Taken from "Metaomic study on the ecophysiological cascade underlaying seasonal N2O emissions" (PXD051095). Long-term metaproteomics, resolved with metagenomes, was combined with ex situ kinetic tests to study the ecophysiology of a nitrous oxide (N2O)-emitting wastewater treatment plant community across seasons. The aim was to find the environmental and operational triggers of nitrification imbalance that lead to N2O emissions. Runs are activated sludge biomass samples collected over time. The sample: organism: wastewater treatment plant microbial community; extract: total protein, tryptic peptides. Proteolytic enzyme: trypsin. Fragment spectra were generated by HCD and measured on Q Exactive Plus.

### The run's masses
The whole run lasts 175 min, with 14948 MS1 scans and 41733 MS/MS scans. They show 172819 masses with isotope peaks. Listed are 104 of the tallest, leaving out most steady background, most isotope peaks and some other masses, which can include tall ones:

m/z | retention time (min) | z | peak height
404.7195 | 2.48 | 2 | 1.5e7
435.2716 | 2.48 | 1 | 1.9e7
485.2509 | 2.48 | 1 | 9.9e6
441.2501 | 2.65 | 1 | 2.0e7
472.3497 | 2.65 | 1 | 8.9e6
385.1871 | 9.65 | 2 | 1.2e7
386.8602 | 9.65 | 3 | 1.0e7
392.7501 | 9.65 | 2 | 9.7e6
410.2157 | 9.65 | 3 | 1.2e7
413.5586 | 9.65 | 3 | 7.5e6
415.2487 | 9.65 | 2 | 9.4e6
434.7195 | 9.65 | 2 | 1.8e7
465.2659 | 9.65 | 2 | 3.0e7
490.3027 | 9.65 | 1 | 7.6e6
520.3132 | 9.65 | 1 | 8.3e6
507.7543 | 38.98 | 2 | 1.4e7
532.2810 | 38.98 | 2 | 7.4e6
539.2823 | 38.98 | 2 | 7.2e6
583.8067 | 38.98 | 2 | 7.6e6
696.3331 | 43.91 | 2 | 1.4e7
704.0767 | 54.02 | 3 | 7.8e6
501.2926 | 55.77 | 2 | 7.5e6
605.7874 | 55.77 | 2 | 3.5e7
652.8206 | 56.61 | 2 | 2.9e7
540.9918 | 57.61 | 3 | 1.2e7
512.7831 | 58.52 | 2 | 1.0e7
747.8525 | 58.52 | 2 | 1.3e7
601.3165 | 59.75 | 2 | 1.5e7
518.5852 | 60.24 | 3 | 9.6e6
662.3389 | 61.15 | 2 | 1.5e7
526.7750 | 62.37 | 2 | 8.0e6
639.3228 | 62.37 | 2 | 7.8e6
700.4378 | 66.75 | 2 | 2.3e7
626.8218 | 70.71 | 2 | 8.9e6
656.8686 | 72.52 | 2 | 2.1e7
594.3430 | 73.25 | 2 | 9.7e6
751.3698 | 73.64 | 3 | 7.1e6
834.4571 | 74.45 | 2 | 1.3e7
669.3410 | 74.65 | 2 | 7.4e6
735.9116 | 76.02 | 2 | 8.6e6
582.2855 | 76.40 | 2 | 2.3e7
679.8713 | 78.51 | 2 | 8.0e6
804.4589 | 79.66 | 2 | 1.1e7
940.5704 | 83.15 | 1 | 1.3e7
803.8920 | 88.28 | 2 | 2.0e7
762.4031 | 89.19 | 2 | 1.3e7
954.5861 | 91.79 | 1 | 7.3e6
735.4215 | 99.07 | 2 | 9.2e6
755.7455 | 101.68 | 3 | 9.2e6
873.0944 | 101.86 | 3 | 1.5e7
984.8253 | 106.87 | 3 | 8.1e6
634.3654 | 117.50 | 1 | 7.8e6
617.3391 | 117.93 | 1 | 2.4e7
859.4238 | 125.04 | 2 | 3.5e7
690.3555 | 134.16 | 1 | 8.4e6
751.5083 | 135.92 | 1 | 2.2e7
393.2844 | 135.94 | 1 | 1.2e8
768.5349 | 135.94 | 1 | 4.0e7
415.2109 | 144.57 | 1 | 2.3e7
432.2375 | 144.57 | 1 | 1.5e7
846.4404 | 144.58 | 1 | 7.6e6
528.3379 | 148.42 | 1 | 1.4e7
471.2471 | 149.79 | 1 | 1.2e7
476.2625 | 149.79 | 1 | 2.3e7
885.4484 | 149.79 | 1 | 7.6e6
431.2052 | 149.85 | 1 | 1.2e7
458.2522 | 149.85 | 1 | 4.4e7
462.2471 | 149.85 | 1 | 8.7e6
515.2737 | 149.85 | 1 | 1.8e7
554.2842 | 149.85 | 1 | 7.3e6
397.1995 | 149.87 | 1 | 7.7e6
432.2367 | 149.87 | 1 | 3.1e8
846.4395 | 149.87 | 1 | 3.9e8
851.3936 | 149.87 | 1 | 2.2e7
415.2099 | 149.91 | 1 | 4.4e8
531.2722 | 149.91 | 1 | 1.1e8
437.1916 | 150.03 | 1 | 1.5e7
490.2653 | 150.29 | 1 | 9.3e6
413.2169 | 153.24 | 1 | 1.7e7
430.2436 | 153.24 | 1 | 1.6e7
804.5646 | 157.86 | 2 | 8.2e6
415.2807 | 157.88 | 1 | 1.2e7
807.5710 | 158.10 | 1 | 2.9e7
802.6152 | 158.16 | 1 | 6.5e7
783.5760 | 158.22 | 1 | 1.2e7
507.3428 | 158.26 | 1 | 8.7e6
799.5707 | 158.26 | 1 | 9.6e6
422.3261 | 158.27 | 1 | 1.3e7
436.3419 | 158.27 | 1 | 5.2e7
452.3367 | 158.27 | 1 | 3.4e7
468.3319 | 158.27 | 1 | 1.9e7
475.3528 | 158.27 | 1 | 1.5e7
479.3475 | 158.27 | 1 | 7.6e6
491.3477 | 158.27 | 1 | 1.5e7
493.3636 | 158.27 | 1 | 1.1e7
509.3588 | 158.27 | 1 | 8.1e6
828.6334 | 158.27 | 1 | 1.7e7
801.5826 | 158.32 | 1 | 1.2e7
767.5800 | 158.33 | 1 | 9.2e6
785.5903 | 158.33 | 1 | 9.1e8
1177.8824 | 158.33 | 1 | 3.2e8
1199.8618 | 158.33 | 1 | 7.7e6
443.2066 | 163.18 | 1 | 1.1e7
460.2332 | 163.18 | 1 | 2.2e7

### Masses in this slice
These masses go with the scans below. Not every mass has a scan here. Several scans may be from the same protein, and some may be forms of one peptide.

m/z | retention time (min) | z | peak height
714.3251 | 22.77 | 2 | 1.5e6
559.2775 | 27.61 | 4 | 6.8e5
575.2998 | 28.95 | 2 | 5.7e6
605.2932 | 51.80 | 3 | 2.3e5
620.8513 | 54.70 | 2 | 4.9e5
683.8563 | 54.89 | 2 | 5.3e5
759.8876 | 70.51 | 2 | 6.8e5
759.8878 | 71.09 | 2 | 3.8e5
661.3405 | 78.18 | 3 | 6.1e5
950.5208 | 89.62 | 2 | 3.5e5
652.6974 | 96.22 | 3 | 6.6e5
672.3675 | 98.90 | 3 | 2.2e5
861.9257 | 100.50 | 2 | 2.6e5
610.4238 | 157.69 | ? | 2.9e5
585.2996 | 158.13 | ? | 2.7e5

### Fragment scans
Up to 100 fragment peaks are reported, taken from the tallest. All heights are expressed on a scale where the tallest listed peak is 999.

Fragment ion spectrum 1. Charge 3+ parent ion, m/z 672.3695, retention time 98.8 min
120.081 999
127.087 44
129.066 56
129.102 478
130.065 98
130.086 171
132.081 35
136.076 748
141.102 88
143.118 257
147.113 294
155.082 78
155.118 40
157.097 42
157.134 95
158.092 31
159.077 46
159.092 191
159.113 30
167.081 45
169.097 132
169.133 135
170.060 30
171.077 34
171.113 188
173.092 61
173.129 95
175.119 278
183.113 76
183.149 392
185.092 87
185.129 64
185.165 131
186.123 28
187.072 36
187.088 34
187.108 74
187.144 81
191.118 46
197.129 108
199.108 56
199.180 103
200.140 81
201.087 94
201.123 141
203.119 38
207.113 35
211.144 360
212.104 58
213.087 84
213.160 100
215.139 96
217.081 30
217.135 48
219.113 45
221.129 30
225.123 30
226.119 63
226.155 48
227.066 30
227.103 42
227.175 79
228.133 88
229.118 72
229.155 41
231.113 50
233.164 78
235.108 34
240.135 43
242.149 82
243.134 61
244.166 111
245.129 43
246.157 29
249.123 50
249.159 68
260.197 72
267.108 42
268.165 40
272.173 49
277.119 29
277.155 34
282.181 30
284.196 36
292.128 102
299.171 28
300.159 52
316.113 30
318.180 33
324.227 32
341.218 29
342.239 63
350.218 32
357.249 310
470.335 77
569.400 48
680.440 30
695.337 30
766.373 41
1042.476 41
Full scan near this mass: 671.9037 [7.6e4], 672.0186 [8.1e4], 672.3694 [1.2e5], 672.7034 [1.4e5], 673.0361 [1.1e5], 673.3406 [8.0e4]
Ranking:
1) LVHETDAFELYQVLPLK, very strong
Marked peaks:
  147.113 y1
  260.197 y2
  357.249 y3
  470.335 y4
  569.400 y5
  213.160 b2
  350.218 b3
  240.135 b4^2+
  695.337 b6
  766.373 b7
  1042.476 b9
  129.102 y1-H2O
  130.086 y1-NH3
  680.440 y6-NH3
  185.165 a2
  324.227 int LPL
  341.218 int QVL
  120.081 immonium F
  136.076 immonium Y

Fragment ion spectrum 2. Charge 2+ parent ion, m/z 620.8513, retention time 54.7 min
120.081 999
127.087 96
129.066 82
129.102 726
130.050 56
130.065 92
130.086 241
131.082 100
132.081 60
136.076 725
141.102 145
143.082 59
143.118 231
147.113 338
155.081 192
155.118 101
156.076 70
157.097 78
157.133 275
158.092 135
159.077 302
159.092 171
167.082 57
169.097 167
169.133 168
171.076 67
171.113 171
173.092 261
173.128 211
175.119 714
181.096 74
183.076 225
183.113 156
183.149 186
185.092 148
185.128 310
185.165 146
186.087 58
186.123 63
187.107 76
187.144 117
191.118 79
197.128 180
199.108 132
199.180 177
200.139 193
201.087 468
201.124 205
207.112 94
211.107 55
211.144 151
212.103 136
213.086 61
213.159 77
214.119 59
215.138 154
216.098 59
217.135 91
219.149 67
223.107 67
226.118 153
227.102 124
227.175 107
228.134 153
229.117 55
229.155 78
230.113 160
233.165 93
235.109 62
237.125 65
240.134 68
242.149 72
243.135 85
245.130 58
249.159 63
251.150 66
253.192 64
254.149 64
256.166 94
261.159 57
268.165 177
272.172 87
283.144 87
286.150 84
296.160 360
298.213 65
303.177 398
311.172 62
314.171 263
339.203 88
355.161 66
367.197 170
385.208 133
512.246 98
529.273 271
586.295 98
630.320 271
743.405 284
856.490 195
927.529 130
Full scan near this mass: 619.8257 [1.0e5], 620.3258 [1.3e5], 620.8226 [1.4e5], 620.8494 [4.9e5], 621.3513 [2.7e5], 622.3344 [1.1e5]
Ranking:
1) EALALLTPEQR, very strong
Marked peaks:
  175.119 y1
  303.177 y2
  529.273 y4
  630.320 y5
  743.405 y6
  856.490 y7
  927.529 y8
  201.087 b2
  314.171 b3
  385.208 b4
  158.092 y1-NH3
  286.150 y2-NH3
  512.246 y4-NH3
  183.076 b2-H2O
  296.160 b3-H2O
  367.197 b4-H2O
  173.092 a2
  256.166 int ALA
  298.213 int LAL
  355.161 int PEQ

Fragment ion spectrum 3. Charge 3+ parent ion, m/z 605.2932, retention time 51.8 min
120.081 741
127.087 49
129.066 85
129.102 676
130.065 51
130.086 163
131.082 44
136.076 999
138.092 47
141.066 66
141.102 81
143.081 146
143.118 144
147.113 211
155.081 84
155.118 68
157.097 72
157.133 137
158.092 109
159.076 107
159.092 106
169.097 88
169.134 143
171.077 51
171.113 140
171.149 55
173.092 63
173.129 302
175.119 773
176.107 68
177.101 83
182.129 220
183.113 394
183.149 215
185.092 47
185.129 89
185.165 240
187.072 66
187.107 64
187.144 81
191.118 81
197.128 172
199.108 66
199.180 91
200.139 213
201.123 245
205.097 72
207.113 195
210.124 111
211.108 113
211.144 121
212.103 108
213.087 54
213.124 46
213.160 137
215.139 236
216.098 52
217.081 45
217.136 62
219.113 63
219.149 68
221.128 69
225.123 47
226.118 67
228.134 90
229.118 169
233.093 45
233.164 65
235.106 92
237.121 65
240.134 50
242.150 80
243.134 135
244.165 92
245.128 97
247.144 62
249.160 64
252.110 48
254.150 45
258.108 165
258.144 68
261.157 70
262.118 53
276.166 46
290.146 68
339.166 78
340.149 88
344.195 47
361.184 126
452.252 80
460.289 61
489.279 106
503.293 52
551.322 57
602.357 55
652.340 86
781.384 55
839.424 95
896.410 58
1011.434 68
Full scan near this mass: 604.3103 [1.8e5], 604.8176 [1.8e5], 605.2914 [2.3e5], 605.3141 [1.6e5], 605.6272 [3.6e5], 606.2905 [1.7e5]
Ranking:
1) QVELVAYDDEYKADR, very strong
Marked peaks:
  175.119 y1
  290.146 y2
  361.184 y3
  489.279 y4
  652.340 y5
  781.384 y6
  896.410 y7
  1011.434 y8
  228.134 b2
  158.092 y1-NH3
  210.124 b2-H2O
  211.108 b2-NH3
  339.166 b3-H2O
  340.149 b3-NH3
  452.252 b4-H2O
  551.322 b5-H2O
  200.139 a2
  136.076 immonium Y

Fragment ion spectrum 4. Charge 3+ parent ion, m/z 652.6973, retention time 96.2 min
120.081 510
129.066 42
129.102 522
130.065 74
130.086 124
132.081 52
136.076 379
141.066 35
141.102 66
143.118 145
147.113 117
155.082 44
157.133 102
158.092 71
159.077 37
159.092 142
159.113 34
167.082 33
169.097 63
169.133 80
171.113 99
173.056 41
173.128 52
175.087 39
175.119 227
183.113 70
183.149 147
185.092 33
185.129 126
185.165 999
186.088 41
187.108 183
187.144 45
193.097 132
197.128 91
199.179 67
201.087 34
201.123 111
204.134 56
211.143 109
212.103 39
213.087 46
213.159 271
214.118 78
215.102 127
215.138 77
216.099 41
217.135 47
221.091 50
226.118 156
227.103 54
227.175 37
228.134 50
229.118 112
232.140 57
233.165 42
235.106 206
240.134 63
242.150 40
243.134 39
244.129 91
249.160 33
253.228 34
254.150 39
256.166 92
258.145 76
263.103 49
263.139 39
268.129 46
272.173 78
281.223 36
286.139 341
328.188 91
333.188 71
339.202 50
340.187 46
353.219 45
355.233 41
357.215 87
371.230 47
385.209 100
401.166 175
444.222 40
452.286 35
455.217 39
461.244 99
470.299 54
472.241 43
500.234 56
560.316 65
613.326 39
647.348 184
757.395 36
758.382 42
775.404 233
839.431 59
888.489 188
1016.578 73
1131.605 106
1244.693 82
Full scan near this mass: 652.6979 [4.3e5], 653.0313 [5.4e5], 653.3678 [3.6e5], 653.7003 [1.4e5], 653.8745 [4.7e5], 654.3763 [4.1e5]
Ranking:
1) VLDGLDVLDKIQSVQTGR, very strong
Marked peaks:
  175.119 y1
  232.140 y2
  333.188 y3
  461.244 y4
  560.316 y5
  647.348 y6
  775.404 y7
  888.489 y8
  1016.578 y9
  1131.605 y10
  1244.693 y11
  213.159 b2
  328.188 b3
  385.209 b4
  613.326 b6
  158.092 y1-NH3
  444.222 y4-NH3
  757.395 y7-H2O
  758.382 y7-NH3
  185.165 a2
  357.215 a4
  286.139 int LDG
  401.166 int DGLD
  470.299 int LDKI

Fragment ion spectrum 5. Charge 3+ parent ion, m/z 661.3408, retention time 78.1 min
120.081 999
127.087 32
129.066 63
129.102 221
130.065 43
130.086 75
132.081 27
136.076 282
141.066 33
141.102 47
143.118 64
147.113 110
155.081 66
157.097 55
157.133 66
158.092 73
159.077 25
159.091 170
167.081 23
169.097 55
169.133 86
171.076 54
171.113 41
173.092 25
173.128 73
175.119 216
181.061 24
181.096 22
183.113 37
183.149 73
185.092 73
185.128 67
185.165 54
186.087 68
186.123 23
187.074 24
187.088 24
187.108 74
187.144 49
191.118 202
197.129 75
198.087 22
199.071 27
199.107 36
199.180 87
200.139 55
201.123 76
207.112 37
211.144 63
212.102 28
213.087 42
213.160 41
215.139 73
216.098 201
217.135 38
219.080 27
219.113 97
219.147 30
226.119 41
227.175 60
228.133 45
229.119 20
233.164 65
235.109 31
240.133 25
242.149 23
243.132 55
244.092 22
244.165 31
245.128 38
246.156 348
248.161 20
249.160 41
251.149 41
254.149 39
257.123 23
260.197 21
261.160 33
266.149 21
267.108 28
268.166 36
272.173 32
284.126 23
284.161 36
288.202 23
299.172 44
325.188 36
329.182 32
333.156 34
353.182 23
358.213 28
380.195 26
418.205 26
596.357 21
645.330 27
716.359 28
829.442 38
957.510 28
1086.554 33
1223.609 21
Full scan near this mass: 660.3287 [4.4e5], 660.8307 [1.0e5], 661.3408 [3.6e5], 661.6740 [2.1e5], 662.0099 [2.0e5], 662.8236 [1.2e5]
Ranking:
1) FANALELHEQLANLGDAR, very strong
Marked peaks:
  175.119 y1
  246.156 y2
  181.096 y3^2+
  418.205 y4
  266.149 y5^2+
  645.330 y6
  957.510 y9
  1086.554 y10
  1223.609 y11
  219.113 b2
  333.156 b3
  158.092 y1-NH3
  191.118 a2
  244.092 int GDA
  257.123 int ANA
  299.172 int NAL
  380.195 int ELH
  120.081 immonium F

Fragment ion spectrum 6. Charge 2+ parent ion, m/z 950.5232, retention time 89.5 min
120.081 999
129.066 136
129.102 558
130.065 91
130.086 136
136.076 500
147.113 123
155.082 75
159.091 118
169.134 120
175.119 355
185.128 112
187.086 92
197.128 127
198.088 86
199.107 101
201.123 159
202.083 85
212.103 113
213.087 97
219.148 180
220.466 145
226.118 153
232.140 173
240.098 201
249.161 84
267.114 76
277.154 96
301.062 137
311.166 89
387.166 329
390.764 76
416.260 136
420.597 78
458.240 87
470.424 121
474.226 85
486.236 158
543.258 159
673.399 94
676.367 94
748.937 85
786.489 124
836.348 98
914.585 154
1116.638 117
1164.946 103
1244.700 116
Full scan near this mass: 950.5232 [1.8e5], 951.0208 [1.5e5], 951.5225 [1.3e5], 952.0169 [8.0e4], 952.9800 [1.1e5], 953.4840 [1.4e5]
Ranking:
1) [Gln->pyro-Glu]-QQFVGLQSDKLGTVALGR, very strong
Marked peaks:
  175.119 y1
  232.140 y2
  416.260 y4
  673.399 y7
  786.489 y8
  914.585 y9
  1116.638 y11
  1244.700 y12
  240.098 b2
  387.166 b3
  486.236 b4
  543.258 b5
  212.103 a2
  458.240 a4
  185.128 int AL
  201.123 int TV
  120.081 immonium F

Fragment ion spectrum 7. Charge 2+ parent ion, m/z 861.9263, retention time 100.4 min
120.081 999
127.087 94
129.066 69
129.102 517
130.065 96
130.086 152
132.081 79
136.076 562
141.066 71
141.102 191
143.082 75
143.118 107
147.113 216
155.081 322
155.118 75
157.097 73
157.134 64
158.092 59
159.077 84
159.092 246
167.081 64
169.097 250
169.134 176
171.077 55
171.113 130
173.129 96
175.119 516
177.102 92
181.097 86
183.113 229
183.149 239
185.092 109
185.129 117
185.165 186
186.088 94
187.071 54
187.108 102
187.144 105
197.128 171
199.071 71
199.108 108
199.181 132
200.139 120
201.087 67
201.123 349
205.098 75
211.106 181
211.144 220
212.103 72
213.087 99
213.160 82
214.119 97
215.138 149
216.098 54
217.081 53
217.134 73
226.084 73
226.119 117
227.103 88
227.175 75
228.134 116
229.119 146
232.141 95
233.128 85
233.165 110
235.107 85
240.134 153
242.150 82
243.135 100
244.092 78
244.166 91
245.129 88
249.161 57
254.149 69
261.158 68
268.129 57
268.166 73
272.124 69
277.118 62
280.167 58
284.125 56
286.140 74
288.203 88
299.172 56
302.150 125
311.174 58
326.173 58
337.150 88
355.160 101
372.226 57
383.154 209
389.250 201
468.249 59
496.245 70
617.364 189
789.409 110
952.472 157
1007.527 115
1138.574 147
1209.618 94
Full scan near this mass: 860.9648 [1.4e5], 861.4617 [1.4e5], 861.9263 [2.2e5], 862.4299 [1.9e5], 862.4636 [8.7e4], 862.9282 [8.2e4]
Ranking:
1) EVGDLASVYGDLDTIR, strong
Marked peaks:
  175.119 y1
  288.203 y2
  389.250 y3
  617.364 y5
  789.409 y7
  952.472 y8
  1138.574 y10
  1209.618 y11
  229.119 b2
  286.140 b3
  158.092 y1-NH3
  372.226 y3-NH3
  211.106 b2-H2O
  268.129 b3-H2O
  383.154 b4-H2O
  496.245 b5-H2O
  201.123 a2
  272.124 int VGD
  136.076 immonium Y

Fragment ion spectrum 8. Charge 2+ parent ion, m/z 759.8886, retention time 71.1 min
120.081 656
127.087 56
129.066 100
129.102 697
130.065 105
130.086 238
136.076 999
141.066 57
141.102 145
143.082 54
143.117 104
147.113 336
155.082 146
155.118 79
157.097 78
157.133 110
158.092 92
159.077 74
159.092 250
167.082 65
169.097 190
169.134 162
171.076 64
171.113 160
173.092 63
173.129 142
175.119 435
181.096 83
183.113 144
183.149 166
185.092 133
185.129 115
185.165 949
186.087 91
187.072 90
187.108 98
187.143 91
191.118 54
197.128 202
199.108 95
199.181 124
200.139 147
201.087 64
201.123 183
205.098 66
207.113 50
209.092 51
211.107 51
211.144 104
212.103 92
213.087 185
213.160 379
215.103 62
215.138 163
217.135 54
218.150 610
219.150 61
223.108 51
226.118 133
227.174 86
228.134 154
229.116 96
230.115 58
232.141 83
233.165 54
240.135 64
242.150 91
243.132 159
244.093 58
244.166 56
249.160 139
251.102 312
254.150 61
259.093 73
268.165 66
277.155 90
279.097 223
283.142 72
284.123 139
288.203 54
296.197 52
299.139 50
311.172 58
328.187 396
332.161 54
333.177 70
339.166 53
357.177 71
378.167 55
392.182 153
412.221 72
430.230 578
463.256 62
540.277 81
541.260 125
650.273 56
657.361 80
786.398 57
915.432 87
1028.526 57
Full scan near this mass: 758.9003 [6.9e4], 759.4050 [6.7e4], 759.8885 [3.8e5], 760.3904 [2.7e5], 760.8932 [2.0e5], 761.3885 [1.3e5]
Ranking:
1) LVDYLEEVQPDAK, very strong
Marked peaks:
  147.113 y1
  218.150 y2
  333.177 y3
  430.230 y4
  657.361 y6
  786.398 y7
  1028.526 y9
  213.160 b2
  328.187 b3
  129.102 y1-H2O
  130.086 y1-NH3
  200.139 y2-H2O
  201.123 y2-NH3
  412.221 y4-H2O
  540.277 y5-H2O
  541.260 y5-NH3
  185.165 a2
  284.123 int PDA
  339.166 int EVQ-H2O
  357.177 int EVQ
  378.167 int VDY
  392.182 int DYL
  136.076 immonium Y

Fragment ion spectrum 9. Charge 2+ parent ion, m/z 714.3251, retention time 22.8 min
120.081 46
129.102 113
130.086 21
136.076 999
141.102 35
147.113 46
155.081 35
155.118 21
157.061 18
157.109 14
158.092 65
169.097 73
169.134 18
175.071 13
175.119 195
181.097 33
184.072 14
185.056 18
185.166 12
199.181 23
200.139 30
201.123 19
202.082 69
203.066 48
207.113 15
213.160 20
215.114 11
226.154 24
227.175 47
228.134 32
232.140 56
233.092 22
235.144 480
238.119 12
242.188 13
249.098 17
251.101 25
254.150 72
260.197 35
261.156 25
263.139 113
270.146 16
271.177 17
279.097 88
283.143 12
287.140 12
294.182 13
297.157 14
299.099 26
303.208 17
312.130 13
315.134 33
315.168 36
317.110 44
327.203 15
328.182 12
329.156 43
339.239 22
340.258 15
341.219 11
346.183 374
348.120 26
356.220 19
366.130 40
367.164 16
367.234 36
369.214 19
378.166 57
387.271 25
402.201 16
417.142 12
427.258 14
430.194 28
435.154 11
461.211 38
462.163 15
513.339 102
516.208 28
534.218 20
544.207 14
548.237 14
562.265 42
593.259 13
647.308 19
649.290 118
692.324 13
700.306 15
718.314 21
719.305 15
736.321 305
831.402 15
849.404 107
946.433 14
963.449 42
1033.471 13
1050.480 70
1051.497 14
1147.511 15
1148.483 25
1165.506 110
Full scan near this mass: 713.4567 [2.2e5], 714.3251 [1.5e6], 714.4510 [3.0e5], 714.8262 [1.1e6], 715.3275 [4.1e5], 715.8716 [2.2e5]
Ranking:
1) VYDSNLSSTDNGR, very strong
Marked peaks:
  175.119 y1
  232.140 y2
  346.183 y3
  461.211 y4
  649.290 y6
  736.321 y7
  849.404 y8
  963.449 y9
  1050.480 y10
  1165.506 y11
  263.139 b2
  378.166 b3
  692.324 b6
  157.109 y1-H2O
  158.092 y1-NH3
  215.114 y2-NH3
  329.156 y3-NH3
  718.314 y7-H2O
  831.402 y8-H2O
  1148.483 y11-NH3
  235.144 a2
  157.061 int SS-H2O
  175.071 int SS
  184.072 int SN-H2O
  185.056 int DS-H2O
  200.139 int NL-CO
  201.123 int LS
  202.082 int SN
  203.066 int DS
  228.134 int NL
  251.101 int YD-CO
  279.097 int YD
  297.157 int SNL-H2O
  299.099 int DSN-H2O
  315.168 int SNL
  317.110 int DSN
  348.120 int YDS-H2O
  366.130 int YDS
  402.201 int SNLS
  430.194 int DSNL
  136.076 immonium Y

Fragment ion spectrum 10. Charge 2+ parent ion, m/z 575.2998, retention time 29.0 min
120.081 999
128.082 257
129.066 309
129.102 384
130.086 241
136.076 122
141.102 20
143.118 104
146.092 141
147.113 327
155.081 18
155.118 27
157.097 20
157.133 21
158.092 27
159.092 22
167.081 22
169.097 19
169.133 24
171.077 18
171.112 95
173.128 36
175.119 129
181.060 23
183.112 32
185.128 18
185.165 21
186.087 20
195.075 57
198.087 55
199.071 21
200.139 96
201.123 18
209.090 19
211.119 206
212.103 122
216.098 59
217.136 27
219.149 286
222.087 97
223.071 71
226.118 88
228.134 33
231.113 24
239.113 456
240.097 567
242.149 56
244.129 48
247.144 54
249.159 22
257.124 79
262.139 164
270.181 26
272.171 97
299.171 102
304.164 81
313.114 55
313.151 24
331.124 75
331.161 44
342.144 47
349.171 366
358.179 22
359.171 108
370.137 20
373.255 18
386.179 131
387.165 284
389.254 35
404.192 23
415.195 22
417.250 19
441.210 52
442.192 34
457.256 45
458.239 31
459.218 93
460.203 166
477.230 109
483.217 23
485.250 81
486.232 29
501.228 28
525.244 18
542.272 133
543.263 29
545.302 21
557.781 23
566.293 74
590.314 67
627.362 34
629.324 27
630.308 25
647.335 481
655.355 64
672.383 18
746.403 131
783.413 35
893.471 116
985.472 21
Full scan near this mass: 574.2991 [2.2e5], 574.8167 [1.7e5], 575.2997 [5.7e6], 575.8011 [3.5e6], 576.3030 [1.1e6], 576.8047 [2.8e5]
Ranking:
1) QQFVGLQSDK, very strong
Marked peaks:
  147.113 y1
  262.139 y2
  349.171 y3
  477.230 y4
  590.314 y5
  647.335 y6
  746.403 y7
  893.471 y8
  257.124 b2
  404.192 b3
  129.102 y1-H2O
  130.086 y1-NH3
  244.129 y2-H2O
  331.161 y3-H2O
  459.218 y4-H2O
  460.203 y4-NH3
  629.324 y6-H2O
  630.308 y6-NH3
  239.113 b2-H2O
  240.097 b2-NH3
  386.179 b3-H2O
  387.165 b3-NH3
  485.250 b4-H2O
  486.232 b4-NH3
  542.272 b5-H2O
  655.355 b6-H2O
  783.413 b7-H2O
  985.472 b9-H2O
  566.293 parent-H2O^2+
  143.118 int GL-CO
  157.097 int VG
  171.112 int GL
  198.087 int QS-H2O
  216.098 int QS
  219.149 int FV-CO
  242.149 int LQ
  247.144 int FV
  270.181 int VGL
  299.171 int GLQ
  304.164 int FVG
  313.114 int QSD-H2O
  331.124 int QSD
  417.250 int FVGL
  120.081 immonium F

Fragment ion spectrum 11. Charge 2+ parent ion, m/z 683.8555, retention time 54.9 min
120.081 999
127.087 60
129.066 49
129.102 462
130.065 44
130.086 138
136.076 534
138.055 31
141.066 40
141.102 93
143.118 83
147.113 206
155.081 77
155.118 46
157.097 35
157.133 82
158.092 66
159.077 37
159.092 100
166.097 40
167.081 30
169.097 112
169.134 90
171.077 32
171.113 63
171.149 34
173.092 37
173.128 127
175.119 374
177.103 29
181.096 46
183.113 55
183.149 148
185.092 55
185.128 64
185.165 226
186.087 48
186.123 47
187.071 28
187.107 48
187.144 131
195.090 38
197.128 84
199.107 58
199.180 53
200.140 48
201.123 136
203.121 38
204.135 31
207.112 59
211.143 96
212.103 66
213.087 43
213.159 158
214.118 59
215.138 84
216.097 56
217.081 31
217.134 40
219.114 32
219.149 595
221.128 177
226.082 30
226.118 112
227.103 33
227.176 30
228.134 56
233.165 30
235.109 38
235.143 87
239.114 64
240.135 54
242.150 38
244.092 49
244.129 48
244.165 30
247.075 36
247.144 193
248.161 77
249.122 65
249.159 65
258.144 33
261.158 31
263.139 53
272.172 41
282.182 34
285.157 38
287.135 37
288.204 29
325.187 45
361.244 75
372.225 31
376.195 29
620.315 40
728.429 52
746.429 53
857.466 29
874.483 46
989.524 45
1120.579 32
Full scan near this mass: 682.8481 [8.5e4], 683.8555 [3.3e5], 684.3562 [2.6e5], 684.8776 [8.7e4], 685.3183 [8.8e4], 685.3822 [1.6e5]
Ranking:
1) FVMDQTNAVLTK, very strong
Marked peaks:
  147.113 y1
  248.161 y2
  361.244 y3
  746.429 y7
  874.483 y8
  989.524 y9
  1120.579 y10
  247.144 b2
  129.102 y1-H2O
  130.086 y1-NH3
  728.429 y7-H2O
  857.466 y8-NH3
  219.149 a2
  285.157 int NAV
  287.135 int TNA
  120.081 immonium F

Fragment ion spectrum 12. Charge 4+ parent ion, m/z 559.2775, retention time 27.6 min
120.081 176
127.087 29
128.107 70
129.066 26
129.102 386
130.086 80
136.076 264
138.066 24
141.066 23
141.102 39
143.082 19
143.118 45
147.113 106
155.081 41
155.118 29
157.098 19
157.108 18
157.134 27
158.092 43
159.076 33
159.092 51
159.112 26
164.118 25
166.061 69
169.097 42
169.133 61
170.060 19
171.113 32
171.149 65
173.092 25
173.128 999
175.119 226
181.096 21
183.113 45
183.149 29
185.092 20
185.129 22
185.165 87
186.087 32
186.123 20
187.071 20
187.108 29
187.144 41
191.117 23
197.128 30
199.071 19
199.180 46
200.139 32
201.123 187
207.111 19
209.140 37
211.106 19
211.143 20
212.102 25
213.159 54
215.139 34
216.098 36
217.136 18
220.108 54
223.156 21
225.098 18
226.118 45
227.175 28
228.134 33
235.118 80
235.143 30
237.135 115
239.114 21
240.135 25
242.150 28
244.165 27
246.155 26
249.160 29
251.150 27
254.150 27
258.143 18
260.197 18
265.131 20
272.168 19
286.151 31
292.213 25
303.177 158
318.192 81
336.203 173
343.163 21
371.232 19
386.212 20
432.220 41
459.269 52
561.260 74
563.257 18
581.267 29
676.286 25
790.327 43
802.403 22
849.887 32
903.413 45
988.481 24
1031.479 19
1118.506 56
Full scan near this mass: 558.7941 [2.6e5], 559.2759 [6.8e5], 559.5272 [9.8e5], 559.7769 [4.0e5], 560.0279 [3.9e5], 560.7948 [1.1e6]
Ranking:
1) SLVVHPGSTTHSQLNDEEQR, very strong
Marked peaks:
  175.119 y1
  303.177 y2
  432.220 y3
  561.260 y4
  676.286 y5
  790.327 y6
  903.413 y7
  1031.479 y8
  1118.506 y9
  849.887 y15^2+
  201.123 b2
  157.108 y1-H2O
  158.092 y1-NH3
  286.151 y2-NH3
  183.113 b2-H2O
  173.128 a2
  336.203 int VVH
  343.163 int LND
  581.267 int PGSTTH

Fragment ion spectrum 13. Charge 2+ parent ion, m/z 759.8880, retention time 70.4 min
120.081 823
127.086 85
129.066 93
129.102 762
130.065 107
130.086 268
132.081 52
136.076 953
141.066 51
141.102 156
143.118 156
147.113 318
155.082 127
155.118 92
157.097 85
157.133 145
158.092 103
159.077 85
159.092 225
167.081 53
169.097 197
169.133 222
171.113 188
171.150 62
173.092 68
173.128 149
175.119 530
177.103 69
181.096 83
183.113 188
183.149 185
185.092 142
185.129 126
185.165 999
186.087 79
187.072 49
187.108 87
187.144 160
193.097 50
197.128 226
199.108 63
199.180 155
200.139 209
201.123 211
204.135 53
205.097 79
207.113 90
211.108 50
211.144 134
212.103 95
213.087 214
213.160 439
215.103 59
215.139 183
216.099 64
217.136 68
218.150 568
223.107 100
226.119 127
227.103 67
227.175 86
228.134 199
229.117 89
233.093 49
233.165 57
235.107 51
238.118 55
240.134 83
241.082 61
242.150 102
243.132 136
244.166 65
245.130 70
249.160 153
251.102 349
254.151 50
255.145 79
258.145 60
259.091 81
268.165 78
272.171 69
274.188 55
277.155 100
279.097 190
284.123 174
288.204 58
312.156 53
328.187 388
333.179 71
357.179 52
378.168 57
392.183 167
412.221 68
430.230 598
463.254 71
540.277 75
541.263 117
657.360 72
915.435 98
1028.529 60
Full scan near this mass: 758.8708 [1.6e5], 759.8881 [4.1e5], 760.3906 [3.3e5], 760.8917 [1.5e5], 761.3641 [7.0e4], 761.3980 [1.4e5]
The same precursor as scan 8. Recurring here: that scan's b2, b3, y1, y2, y3, y4, y6 and y9.
Ranking:
1) LVDYLEEVQPDAK, very strong
Marked peaks:
  147.113 y1
  218.150 y2
  333.179 y3
  430.230 y4
  657.360 y6
  915.435 y8
  1028.529 y9
  213.160 b2
  328.187 b3
  129.102 y1-H2O
  130.086 y1-NH3
  200.139 y2-H2O
  201.123 y2-NH3
  412.221 y4-H2O
  540.277 y5-H2O
  541.263 y5-NH3
  185.165 a2
  284.123 int PDA
  357.179 int EVQ
  378.168 int VDY
  392.183 int DYL
  136.076 immonium Y

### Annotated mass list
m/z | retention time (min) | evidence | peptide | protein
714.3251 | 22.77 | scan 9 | VYDSNLSSTDNGR | Porin (A0ABX1TRQ4)
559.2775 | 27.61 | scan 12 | SLVVHPGSTTHSQLNDEEQR | metY
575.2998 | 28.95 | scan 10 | QQFVGLQSDK | Porin (A0ABX1TRQ4)
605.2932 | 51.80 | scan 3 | QVELVAYDDEYKADR | Leucine-binding protein domain-containing protein (R4YZU0)
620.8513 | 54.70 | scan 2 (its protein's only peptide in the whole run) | EALALLTPEQR | Periplasmic heavy metal sensor (D8PIK3) (rests on one peptide)
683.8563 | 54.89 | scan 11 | FVMDQTNAVLTK | Leucine-binding protein domain-containing protein (R4YVM7)
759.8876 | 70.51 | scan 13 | LVDYLEEVQPDAK | Leucine-binding protein domain-containing protein (R4YZU0)
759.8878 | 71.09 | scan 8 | LVDYLEEVQPDAK | Leucine-binding protein domain-containing protein (R4YZU0)
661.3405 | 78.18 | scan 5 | FANALELHEQLANLGDAR | metY
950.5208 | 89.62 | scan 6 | [Gln->pyro-Glu]-QQFVGLQSDKLGTVALGR | Porin (A0ABX1TRQ4)
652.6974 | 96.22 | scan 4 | VLDGLDVLDKIQSVQTGR | Peptidyl-prolyl cis-trans isomerase (R4Z2G6)
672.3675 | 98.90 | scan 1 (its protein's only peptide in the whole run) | LVHETDAFELYQVLPLK | Metal transporter (A0A5S4ETJ8) (rests on one peptide)
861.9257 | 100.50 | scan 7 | EVGDLASVYGDLDTIR | Leucine-binding protein domain-containing protein (R4YVM7)
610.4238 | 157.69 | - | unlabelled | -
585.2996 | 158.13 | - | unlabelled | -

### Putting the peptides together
- Scans 3, 8 and 13: 2 peptides of Leucine-binding protein domain-containing protein (BN381_130109, R4YZU0, Candidatus Neomicrothrix). These scans cover residues 114-128 and 201-213 of its 448 residues.
- Scans 5 and 12: 2 peptides of Homocysteine synthase (metY, R4Z457, Candidatus Neomicrothrix). These scans cover residues 370-407 of its 441 residues.
- Scans 6, 9 and 10: 3 peptides of Porin (E4Q23_03640, A0ABX1TRQ4, Candidatus Accumulibacter). These scans cover residues 110-127 and 210-222 of its 396 residues.
- Scans 7 and 11: 2 peptides of Leucine-binding protein domain-containing protein (BN381_10034, R4YVM7, Candidatus Neomicrothrix). These scans cover residues 235-262 of its 486 residues.